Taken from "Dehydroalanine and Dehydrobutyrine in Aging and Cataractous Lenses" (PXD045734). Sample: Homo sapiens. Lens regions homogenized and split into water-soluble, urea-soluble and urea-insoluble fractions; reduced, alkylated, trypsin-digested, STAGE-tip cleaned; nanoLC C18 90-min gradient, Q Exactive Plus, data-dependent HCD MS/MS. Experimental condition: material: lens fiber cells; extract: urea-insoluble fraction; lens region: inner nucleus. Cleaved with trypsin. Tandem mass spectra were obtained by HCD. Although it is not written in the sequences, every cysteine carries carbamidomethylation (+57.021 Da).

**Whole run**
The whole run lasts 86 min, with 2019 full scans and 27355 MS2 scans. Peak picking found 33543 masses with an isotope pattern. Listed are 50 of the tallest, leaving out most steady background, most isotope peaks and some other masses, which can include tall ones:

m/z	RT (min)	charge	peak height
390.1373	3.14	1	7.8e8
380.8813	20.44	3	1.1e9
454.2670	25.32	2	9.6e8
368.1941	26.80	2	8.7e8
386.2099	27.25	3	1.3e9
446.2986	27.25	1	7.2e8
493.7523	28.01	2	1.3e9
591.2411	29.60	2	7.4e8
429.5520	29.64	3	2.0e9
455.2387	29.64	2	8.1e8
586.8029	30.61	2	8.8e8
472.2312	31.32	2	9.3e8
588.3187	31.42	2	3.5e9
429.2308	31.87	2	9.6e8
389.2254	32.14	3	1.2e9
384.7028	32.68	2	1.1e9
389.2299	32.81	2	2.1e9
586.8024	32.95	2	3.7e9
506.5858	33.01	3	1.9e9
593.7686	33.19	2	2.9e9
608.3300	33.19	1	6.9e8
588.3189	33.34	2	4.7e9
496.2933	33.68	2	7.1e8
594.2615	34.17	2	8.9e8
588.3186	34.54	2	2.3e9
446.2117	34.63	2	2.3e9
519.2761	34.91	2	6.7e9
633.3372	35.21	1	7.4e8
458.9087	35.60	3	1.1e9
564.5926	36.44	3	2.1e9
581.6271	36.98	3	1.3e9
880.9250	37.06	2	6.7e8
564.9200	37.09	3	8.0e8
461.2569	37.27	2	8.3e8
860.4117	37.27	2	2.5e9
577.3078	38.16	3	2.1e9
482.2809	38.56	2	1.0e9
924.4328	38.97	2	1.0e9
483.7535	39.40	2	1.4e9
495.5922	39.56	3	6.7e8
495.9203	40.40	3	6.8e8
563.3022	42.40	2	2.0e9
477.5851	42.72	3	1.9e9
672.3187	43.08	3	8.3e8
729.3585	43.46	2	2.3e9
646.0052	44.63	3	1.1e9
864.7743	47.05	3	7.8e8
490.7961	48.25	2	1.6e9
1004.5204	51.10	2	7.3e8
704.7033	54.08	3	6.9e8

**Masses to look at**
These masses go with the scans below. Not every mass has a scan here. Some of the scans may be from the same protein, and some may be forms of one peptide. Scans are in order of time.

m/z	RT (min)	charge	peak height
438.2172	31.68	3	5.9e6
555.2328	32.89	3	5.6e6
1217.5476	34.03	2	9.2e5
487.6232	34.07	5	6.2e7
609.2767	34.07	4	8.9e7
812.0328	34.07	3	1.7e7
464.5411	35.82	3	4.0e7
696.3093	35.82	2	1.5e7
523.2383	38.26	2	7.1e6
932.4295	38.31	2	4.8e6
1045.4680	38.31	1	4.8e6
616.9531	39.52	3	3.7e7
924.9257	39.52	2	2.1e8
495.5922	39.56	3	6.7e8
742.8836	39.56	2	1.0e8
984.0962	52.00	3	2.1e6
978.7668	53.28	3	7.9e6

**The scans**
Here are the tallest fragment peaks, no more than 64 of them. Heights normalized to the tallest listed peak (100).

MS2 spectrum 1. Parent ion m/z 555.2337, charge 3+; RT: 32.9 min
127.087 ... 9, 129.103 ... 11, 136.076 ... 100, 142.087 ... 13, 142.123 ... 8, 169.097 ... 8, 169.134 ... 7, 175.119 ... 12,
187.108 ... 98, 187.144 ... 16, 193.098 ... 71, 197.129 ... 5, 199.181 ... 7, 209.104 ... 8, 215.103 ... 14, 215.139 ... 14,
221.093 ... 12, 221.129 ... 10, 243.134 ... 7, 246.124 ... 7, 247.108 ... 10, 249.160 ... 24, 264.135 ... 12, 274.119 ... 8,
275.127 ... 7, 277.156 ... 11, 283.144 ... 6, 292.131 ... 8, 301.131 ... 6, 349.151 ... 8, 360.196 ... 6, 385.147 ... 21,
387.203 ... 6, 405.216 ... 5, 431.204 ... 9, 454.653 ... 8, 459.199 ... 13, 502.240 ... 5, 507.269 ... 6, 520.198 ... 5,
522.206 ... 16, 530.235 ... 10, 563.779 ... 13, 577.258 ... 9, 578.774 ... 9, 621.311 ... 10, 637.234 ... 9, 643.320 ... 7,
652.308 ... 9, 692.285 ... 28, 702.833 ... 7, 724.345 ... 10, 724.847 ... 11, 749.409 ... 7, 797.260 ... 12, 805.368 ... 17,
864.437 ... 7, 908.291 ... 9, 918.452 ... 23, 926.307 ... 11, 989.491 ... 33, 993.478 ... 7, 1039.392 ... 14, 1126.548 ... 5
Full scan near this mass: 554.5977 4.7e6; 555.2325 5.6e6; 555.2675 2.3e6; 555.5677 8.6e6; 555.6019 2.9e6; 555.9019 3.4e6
Labelled peaks:
- 385.15: y_4+
- 522.21: y_5+
- 637.23: y_6+
- 797.26: y_7+
- 926.31: y_8+
- 1039.39: y_9+
- 520.20: y_9++
- 221.09: b_2+
- 349.15: b_3+
- 908.29: y_8-H2O+
- 454.65: y_8-H2O++
- 193.10: a_2+
- 405.22: int(QYI)
- 136.08: Y immonium
First choice: GYQYILECDHHGGD [near certain, 99%]
Source protein: Beta-crystallin A3 (CRYBA1, P05813)

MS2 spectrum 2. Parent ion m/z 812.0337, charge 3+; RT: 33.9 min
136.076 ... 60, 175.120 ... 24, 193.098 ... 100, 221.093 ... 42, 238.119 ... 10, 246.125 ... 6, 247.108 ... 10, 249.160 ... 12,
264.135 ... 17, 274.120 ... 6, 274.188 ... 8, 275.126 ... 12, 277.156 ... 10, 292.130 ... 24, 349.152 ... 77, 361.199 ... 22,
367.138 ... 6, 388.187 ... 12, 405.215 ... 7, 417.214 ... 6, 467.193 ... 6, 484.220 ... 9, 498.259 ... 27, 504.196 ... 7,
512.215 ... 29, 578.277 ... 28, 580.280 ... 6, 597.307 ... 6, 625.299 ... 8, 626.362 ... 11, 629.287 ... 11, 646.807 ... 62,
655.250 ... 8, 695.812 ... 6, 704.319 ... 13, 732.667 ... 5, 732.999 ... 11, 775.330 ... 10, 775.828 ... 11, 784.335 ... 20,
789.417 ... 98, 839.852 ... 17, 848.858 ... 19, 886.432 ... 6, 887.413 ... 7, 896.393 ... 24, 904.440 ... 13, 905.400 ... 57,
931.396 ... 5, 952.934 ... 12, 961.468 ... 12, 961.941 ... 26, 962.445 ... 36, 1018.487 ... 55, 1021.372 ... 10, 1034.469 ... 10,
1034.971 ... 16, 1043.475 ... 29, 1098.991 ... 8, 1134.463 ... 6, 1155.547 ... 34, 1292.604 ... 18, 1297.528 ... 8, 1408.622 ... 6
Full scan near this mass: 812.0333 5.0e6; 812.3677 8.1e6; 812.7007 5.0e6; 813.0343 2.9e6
Relative to scan 1, this peptide measures about 770.40 Da heavier. The peaks in common include that scan's b_2+ and b_3+. Moved by the same mass, divided by the ion's charge: scan 1's y_4+ to 1155.55 (y_9+ here), y_5+ to 1292.60 (y_10+ here), y_9++ to 905.40 (y_14++ here).
Labelled peaks:
- 175.12: y_1+
- 361.20: y_2+
- 498.26: y_3+
- 789.42: y_5+
- 904.44: y_6+
- 961.47: y_7+
- 1018.49: y_8+
- 1155.55: y_9+
- 578.28: y_9++
- 1292.60: y_10+
- 646.81: y_10++
- 704.32: y_11++
- 784.34: y_12++
- 848.86: y_13++
- 905.40: y_14++
- 961.94: y_15++
- 1043.48: y_16++
- 221.09: b_2+
- 349.15: b_3+
- 512.22: b_4+
- 625.30: b_5+
- 886.43: y_6-H2O+
- 887.41: y_6-NH3+
- 695.81: y_11-NH3++
- 775.33: y_12-H2O++
- 775.83: y_12-NH3++
- 839.85: y_13-H2O++
- 896.39: y_14-H2O++
- 952.93: y_15-H2O++
- 1034.47: y_16-H2O++
- 1098.99: y_17-NH3++
- 193.10: a_2+
- 484.22: a_4+
- 597.31: a_5+
- 249.16: int(YI-CO)
- 264.14: int(YQ-CO)
- 275.13: int(HH)
- 277.16: int(YI)
- 292.13: int(YQ)
- 367.14: int(HGGD)
- 405.22: int(QYI)
- 136.08: Y immonium
- 962.45: y_15++ isotope
- 1034.97: y_16-H2O++ isotope
First choice: GYQYILECDHHGGDYKHWR [near certain, 99%]
Source protein: Beta-crystallin A3 (CRYBA1, P05813)

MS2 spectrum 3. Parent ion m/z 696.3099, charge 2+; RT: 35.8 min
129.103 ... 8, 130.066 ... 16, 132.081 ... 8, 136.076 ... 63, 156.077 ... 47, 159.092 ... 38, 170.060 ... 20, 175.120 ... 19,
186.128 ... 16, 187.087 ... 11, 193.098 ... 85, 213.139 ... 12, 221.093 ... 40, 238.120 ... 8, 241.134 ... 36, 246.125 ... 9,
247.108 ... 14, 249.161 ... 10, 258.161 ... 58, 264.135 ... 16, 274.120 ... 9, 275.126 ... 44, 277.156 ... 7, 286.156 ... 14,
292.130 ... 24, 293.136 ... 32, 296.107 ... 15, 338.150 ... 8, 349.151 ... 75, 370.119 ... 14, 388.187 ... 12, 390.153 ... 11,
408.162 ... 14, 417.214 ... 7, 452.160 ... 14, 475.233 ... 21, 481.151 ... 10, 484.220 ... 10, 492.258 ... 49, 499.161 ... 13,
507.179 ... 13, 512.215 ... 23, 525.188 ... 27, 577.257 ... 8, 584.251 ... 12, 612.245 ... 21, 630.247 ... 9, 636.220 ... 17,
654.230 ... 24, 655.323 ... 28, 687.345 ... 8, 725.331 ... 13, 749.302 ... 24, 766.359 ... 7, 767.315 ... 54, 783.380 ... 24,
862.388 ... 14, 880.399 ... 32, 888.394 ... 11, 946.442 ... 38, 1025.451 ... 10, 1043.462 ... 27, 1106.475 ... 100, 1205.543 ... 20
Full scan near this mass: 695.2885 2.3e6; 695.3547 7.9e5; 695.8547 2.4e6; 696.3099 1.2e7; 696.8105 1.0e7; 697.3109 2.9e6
Labelled peaks:
- 175.12: y_1+
- 492.26: y_4+
- 655.32: y_5+
- 783.38: y_6+
- 946.44: y_7+
- 1106.48: y_8+
- 1205.54: y_9+
- 286.16: b_2+
- 475.23: y_4-NH3+
- 766.36: y_6-NH3+
- 258.16: a_2+
- 452.16: int(CYQ)
- 136.08: Y immonium
- 159.09: W immonium
First choice: WVCYQYPGYR [very likely, 90%]
Source protein: Beta-crystallin A3 (CRYBA1, P05813)

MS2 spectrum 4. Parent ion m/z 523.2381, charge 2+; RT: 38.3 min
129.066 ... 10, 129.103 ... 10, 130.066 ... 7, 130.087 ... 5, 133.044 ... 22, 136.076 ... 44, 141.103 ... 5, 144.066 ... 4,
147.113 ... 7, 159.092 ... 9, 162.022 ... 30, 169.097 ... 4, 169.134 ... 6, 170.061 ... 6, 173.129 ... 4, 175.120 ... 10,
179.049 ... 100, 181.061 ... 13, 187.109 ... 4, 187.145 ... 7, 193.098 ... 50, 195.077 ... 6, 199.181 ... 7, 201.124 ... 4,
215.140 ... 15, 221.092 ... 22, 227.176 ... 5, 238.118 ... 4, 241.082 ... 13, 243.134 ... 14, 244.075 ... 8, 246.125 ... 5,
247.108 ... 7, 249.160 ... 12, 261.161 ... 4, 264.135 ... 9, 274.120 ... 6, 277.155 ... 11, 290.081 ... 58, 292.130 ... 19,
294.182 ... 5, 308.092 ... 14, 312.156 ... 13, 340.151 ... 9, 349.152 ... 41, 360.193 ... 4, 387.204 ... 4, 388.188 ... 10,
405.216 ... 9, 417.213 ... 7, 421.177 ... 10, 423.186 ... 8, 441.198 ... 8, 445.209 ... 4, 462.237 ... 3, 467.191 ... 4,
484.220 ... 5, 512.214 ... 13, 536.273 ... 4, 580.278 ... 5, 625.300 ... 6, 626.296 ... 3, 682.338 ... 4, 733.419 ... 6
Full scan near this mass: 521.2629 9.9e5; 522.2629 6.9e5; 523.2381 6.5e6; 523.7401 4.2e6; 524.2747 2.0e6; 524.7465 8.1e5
Against scan 1, this peptide measures about 618.22 Da lighter. The peaks in common include scan 1's b_2+ and b_3+. Shifted by that mass: that scan's y_7+ to 179.05 (y_1+ here), y_8+ to 308.09 (y_2+ here), y_9+ to 421.18 (y_3+ here).
Labelled peaks:
- 179.05: y_1+
- 308.09: y_2+
- 421.18: y_3+
- 221.09: b_2+
- 349.15: b_3+
- 512.21: b_4+
- 625.30: b_5+
- 290.08: y_2-H2O+
- 193.10: a_2+
- 484.22: a_4+
- 199.18: int(IL-CO)
- 215.14: int(LE-CO)
- 227.18: int(IL)
- 243.13: int(LE)
- 249.16: int(YI-CO)
- 264.14: int(YQ-CO)
- 277.16: int(YI)
- 292.13: int(YQ)
- 405.22: int(QYI)
- 133.04: C(cam) immonium
- 136.08: Y immonium
First choice: GYQYILEC [near certain, 99%]
Source protein: Beta-crystallin A3 (CRYBA1, P05813)

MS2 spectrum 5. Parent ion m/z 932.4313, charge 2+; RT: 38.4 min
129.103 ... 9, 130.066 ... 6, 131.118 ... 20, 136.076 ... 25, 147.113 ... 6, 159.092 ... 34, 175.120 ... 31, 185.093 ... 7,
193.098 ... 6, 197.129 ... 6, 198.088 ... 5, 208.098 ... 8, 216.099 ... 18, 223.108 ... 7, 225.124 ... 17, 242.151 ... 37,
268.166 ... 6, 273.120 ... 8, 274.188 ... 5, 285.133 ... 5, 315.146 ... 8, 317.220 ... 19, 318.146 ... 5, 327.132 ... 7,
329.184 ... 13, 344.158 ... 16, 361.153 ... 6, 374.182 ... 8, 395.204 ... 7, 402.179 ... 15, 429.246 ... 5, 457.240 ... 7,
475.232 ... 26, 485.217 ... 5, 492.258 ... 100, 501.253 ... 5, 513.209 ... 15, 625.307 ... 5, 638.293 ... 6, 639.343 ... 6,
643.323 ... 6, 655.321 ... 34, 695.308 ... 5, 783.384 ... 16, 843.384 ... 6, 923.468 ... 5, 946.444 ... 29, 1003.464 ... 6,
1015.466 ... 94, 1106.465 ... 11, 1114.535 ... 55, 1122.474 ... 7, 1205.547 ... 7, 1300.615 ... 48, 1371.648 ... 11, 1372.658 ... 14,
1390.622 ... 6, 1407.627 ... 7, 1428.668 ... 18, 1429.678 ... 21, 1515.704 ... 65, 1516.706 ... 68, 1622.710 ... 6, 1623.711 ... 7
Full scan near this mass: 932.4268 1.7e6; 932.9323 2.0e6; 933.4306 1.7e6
Relative to scan 3, this peptide measures about 472.24 Da heavier. Shared peaks include that scan's y_1+, y_4+, y_5+, y_6+, y_7+, y_8+ and y_9+.
Labelled peaks:
- 175.12: y_1+
- 395.20: y_3+
- 492.26: y_4+
- 655.32: y_5+
- 783.38: y_6+
- 946.44: y_7+
- 1106.47: y_8+
- 1205.55: y_9+
- 1407.63: y_10+
- 1622.71: y_13+
- 242.15: b_2+
- 329.18: b_3+
- 457.24: b_5+
- 475.23: y_4-NH3+
- 638.29: y_5-NH3+
- 225.12: b_2-NH3+
- 429.25: a_5+
- 198.09: int(SGA-H2O)
- 216.10: int(SGA)
- 273.12: int(QSG)
- 318.15: int(YPG)
- 344.16: int(QSGA)
- 136.08: Y immonium
- 159.09: W immonium
- 1623.71: y_13+ isotope
First choice: IQSGAW[Oxidation]VCYQYPGYR [likely, 70%]
Source protein: Beta-crystallin A3 (CRYBA1, P05813), if the peptide is right

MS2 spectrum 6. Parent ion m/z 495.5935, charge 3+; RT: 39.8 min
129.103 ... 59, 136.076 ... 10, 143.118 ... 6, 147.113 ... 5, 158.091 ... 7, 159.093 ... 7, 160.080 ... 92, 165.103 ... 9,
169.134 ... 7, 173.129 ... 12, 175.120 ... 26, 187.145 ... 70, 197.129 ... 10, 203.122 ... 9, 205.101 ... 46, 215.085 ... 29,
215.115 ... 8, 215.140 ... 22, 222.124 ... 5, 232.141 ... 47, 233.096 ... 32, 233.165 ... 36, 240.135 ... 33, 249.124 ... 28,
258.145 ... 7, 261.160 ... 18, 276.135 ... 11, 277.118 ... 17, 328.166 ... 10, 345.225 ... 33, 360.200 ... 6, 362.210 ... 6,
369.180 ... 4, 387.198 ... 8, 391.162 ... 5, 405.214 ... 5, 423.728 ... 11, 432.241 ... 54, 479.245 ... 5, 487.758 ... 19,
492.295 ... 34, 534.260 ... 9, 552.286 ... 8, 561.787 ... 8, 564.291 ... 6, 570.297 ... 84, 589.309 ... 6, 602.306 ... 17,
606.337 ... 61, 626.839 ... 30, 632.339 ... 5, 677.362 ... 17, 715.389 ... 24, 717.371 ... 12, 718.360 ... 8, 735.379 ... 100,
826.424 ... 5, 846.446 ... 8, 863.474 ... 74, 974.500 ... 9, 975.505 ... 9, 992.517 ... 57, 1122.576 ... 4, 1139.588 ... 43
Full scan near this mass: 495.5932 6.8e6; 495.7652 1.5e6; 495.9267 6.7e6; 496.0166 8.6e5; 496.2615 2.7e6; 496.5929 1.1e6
Labelled peaks:
- 175.12: y_1+
- 232.14: y_2+
- 345.23: y_3+
- 492.30: y_4+
- 606.34: y_5+
- 735.38: y_6+
- 863.47: y_7+
- 432.24: y_7++
- 992.52: y_8+
- 1139.59: y_9+
- 570.30: y_9++
- 626.84: y_10++
- 677.36: y_11++
- 233.10: b_2+
- 158.09: y_1-NH3+
- 215.12: y_2-NH3+
- 589.31: y_5-NH3+
- 717.37: y_6-H2O+
- 718.36: y_6-NH3+
- 846.45: y_7-NH3+
- 423.73: y_7-NH3++
- 974.50: y_8-H2O+
- 487.76: y_8-H2O++
- 561.79: y_9-NH3++
- 215.09: b_2-H2O+
- 328.17: b_3-H2O+
- 205.10: a_2+
- 187.15: int(TI-CO)
- 197.13: int(TI-H2O)
- 215.14: int(TI)
- 233.17: int(IF-CO)
- 240.14: int(EK-H2O)
- 249.12: int(FE-CO)
- 258.15: int(EK)
- 261.16: int(IF)
- 277.12: int(FE)
- 362.21: int(TIF)
- 391.16: int(ENF)
- 405.21: int(FEK)
- 534.26: int(FEKE)
- 975.51: y_8-H2O+ isotope
First choice: MTIFEKENFIGR [near certain, 99%]
Source protein: Beta-crystallin A3 (CRYBA1, P05813)

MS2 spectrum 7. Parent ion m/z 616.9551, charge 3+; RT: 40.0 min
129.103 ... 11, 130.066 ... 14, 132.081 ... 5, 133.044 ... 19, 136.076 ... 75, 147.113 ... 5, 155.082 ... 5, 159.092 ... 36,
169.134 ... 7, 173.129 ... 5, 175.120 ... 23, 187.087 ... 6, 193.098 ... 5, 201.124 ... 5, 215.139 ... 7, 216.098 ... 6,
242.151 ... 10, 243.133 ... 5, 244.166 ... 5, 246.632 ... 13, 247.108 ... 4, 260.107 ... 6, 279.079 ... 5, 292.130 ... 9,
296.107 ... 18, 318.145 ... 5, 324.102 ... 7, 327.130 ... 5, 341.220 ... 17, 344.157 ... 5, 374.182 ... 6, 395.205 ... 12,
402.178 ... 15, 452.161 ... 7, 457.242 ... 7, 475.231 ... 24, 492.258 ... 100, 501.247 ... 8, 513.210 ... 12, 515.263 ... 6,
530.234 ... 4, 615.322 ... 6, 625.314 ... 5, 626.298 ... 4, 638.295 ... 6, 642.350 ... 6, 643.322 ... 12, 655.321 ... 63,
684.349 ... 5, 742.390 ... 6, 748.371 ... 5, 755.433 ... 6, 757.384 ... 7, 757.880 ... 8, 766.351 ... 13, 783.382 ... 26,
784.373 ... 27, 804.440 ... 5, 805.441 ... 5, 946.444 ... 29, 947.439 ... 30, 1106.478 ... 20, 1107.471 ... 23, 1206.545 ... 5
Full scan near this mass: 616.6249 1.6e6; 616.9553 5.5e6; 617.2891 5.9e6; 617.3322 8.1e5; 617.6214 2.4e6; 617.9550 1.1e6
Labelled peaks:
- 175.12: y_1+
- 395.21: y_3+
- 492.26: y_4+
- 246.63: y_4++
- 655.32: y_5+
- 783.38: y_6+
- 946.44: y_7+
- 1106.48: y_8+
- 242.15: b_2+
- 457.24: b_5+
- 643.32: b_6+
- 742.39: b_7+
- 475.23: y_4-NH3+
- 638.30: y_5-NH3+
- 766.35: y_6-NH3+
- 625.31: b_6-H2O+
- 626.30: b_6-NH3+
- 155.08: int(PG)
- 216.10: int(QS)
- 260.11: int(VC)
- 292.13: int(YQ)
- 296.11: int(CY-CO)
- 318.15: int(YPG)
- 324.10: int(CY)
- 344.16: int(QSGA)
- 402.18: int(SGAW)
- 452.16: int(CYQ)
- 133.04: C(cam) immonium
- 136.08: Y immonium
- 159.09: W immonium
- 947.44: y_7+ isotope
First choice: IQSGAWVCYQYPGYR via the M+1 peak [very likely, 85%]
Source protein: Beta-crystallin A3 (CRYBA1, P05813)

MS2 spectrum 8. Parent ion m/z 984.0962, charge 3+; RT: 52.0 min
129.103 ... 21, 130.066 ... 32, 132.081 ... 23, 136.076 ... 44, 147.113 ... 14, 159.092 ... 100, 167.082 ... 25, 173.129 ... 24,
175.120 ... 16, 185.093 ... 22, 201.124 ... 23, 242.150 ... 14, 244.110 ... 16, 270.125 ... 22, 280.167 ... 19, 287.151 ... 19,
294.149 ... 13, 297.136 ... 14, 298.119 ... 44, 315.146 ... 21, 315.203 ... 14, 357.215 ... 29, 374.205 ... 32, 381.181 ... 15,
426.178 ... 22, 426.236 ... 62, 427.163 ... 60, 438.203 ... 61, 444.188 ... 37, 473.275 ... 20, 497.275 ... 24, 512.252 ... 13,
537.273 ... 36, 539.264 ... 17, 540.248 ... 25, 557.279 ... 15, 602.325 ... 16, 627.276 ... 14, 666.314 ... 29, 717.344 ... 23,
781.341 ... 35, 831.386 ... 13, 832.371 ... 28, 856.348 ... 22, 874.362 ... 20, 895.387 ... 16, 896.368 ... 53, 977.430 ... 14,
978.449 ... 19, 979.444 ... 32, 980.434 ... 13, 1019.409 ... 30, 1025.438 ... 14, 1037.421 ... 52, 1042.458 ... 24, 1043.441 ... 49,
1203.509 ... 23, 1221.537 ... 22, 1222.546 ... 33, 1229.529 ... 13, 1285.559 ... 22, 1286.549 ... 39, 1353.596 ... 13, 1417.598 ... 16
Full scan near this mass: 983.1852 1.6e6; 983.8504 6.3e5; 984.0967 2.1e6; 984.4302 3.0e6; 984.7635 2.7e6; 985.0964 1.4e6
Labelled peaks:
- 147.11: y_1+
- 294.15: y_2+
- 381.18: y_3+
- 438.20: y_4+
- 537.27: y_5+
- 666.31: y_6+
- 781.34: y_7+
- 896.37: y_8+
- 1043.44: y_9+
- 1229.53: y_10+
- 1286.55: y_11+
- 1417.60: y_12+
- 315.15: b_2+
- 444.19: b_3+
- 557.28: b_4+
- 874.36: b_7+
- 1037.42: b_8+
- 129.10: y_1-H2O+
- 374.21: y_4-CH4SO+
- 473.28: y_5-CH4SO+
- 717.34: y_7-CH4SO+
- 832.37: y_8-CH4SO+
- 979.44: y_9-CH4SO+
- 1025.44: y_9-H2O+
- 1222.55: y_11-CH4SO+
- 297.14: b_2-H2O+
- 298.12: b_2-NH3+
- 426.18: b_3-H2O+
- 427.16: b_3-NH3+
- 539.26: b_4-H2O+
- 540.25: b_4-NH3+
- 627.28: b_5-NH3+
- 856.35: b_7-H2O+
- 1019.41: b_8-H2O+
- 1203.51: b_10-H2O+
- 287.15: a_2+
- 167.08: int(PS-H2O)
- 173.13: int(IS-CO)
- 185.09: int(PS)
- 201.12: int(IS)
- 242.15: int(LQ)
- 244.11: int(GW)
- 426.24: int(PSLQ)
- 497.28: int(PSLQA)
- 136.08: Y immonium
- 159.09: W immonium
First choice: QWEISDDYPSLQAMGWFN[Deamidated]N[Deamidated]EVGSM[Oxidation]K [near certain, 98%]
Source protein: Beta-crystallin A3 (CRYBA1, P05813)

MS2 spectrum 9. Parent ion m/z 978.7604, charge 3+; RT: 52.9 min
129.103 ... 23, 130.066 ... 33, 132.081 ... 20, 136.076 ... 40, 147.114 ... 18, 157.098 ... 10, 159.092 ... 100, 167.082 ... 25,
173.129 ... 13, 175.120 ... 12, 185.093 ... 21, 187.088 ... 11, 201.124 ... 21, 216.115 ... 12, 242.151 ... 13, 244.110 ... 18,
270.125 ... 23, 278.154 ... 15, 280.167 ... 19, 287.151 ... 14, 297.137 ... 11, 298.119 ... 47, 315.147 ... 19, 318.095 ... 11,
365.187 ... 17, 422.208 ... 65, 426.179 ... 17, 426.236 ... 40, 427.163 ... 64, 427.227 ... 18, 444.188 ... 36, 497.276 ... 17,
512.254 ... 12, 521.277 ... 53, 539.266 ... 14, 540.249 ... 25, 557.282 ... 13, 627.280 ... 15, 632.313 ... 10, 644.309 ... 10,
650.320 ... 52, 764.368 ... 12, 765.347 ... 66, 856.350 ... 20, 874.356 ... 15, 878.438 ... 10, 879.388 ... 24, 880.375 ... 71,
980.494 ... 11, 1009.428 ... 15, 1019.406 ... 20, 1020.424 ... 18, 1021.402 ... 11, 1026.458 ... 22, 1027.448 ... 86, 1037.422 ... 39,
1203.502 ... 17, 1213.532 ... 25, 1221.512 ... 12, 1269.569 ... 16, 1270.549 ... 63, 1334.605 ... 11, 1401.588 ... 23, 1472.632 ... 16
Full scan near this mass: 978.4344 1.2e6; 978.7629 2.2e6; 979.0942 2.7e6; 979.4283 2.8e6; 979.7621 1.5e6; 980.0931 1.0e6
Compared with scan 8, this peptide measures about 16.01 Da lighter. Shared peaks include scan 8's b_2+, b_3+, b_4+, b_7+, b_8+ and y_1+. Moved by the same mass: scan 8's y_5+ to 521.28, y_6+ to 650.32, y_7+ to 765.35, y_8+ to 880.38, y_9+ to 1027.45.
Labelled peaks:
- 147.11: y_1+
- 278.15: y_2+
- 365.19: y_3+
- 422.21: y_4+
- 521.28: y_5+
- 650.32: y_6+
- 765.35: y_7+
- 880.38: y_8+
- 1027.45: y_9+
- 1213.53: y_10+
- 1270.55: y_11+
- 1401.59: y_12+
- 1472.63: y_13+
- 315.15: b_2+
- 444.19: b_3+
- 557.28: b_4+
- 644.31: b_5+
- 874.36: b_7+
- 1037.42: b_8+
- 1221.51: b_10+
- 1334.61: b_11+
- 129.10: y_1-H2O+
- 632.31: y_6-H2O+
- 1009.43: y_9-H2O+
- 297.14: b_2-H2O+
- 298.12: b_2-NH3+
- 426.18: b_3-H2O+
- 427.16: b_3-NH3+
- 539.27: b_4-H2O+
- 540.25: b_4-NH3+
- 627.28: b_5-NH3+
- 856.35: b_7-H2O+
- 1019.41: b_8-H2O+
- 1203.50: b_10-H2O+
- 287.15: a_2+
- 157.10: int(VG)
- 167.08: int(PS-H2O)
- 173.13: int(IS-CO)
- 185.09: int(PS)
- 201.12: int(IS)
- 216.12: int(GW-CO)
- 242.15: int(LQ)
- 244.11: int(GW)
- 318.10: int(SDD)
- 426.24: int(PSLQ)
- 497.28: int(PSLQA)
- 136.08: Y immonium
- 159.09: W immonium
First choice: QWEISDDYPSLQAMGWFN[Deamidated]N[Deamidated]EVGSMK [near certain, 99%]
Source protein: Beta-crystallin A3 (CRYBA1, P05813)

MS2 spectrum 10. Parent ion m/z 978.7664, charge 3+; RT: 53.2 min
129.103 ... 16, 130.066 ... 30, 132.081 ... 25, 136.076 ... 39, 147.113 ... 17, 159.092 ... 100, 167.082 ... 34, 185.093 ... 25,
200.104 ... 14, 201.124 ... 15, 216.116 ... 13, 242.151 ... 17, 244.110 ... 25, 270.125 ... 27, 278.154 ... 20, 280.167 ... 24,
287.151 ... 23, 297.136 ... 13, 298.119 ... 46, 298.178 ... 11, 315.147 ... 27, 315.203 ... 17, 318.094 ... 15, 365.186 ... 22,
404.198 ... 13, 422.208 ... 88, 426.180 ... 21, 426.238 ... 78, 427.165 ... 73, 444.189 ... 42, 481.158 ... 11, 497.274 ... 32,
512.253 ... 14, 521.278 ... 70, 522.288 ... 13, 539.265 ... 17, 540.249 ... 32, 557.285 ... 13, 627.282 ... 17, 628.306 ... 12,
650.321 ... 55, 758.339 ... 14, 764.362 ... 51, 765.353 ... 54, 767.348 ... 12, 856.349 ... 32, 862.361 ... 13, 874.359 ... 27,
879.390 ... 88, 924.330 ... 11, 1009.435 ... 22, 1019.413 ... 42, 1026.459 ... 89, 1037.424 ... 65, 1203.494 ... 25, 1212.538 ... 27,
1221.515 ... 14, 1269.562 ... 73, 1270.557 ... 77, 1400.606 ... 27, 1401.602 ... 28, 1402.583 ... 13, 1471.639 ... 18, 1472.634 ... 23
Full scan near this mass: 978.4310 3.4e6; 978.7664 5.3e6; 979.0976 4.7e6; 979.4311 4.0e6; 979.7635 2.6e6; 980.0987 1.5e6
Labelled peaks:
- 147.11: y_1+
- 278.15: y_2+
- 365.19: y_3+
- 422.21: y_4+
- 521.28: y_5+
- 650.32: y_6+
- 765.35: y_7+
- 879.39: y_8+
- 1026.46: y_9+
- 1212.54: y_10+
- 1269.56: y_11+
- 1400.61: y_12+
- 1471.64: y_13+
- 315.15: b_2+
- 444.19: b_3+
- 874.36: b_7+
- 1037.42: b_8+
- 1221.52: b_10+
- 129.10: y_1-H2O+
- 404.20: y_4-H2O+
- 862.36: y_8-NH3+
- 1009.44: y_9-NH3+
- 297.14: b_2-H2O+
- 298.12: b_2-NH3+
- 426.18: b_3-H2O+
- 427.17: b_3-NH3+
- 539.27: b_4-H2O+
- 540.25: b_4-NH3+
- 627.28: b_5-NH3+
- 856.35: b_7-H2O+
- 1019.41: b_8-H2O+
- 1203.49: b_10-H2O+
- 287.15: a_2+
- 167.08: int(PS-H2O)
- 185.09: int(PS)
- 200.10: int(QA)
- 201.12: int(IS)
- 216.12: int(GW-CO)
- 242.15: int(LQ)
- 244.11: int(GW)
- 280.17: int(PSL-H2O)
- 298.18: int(PSL)
- 318.09: int(SDD)
- 426.24: int(PSLQ)
- 481.16: int(SDDY)
- 497.27: int(PSLQA)
- 136.08: Y immonium
- 159.09: W immonium
- 1270.56: y_11+ isotope
- 1401.60: y_12+ isotope
- 1472.63: y_13+ isotope
First choice: QWEISDDYPSLQAMGWFNN[Deamidated]EVGSMK via the M+1 peak [very likely, 90%]
Source protein: Beta-crystallin A3 (CRYBA1, P05813)

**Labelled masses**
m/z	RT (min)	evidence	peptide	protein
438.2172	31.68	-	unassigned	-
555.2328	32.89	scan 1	GYQYILECDHHGGD	CRYBA1
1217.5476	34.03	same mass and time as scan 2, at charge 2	GYQYILECDHHGGDYKHWR	CRYBA1
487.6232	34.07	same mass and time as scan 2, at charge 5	GYQYILECDHHGGDYKHWR	CRYBA1
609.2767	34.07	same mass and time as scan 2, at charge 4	GYQYILECDHHGGDYKHWR	CRYBA1
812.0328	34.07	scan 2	GYQYILECDHHGGDYKHWR	CRYBA1
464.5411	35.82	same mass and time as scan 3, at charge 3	WVCYQYPGYR	CRYBA1
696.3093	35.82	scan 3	WVCYQYPGYR	CRYBA1
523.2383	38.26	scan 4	GYQYILEC	CRYBA1
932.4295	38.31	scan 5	IQSGAW[Oxidation]VCYQYPGYR (uncertain)	CRYBA1, if the peptide is right
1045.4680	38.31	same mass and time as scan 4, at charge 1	GYQYILEC	CRYBA1
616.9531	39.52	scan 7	IQSGAWVCYQYPGYR via the M+1 peak	CRYBA1
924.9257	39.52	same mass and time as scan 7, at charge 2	IQSGAWVCYQYPGYR via the M+1 peak	CRYBA1
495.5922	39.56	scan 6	MTIFEKENFIGR	CRYBA1
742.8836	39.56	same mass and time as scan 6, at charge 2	MTIFEKENFIGR	CRYBA1
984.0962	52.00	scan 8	QWEISDDYPSLQAMGWFN[Deamidated]N[Deamidated]EVGSM[Oxidation]K	CRYBA1
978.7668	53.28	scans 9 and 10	QWEISDDYPSLQAMGWFN[Deamidated]N[Deamidated]EVGSMK	CRYBA1

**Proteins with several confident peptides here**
- Scans 1, 2, 3, 4, 6, 7, 8, 9 and 10: 7 peptides of Beta-crystallin A3 (CRYBA1, P05813). These scans cover residues 126-196 of its 215 residues. Scan 5 may belong here too.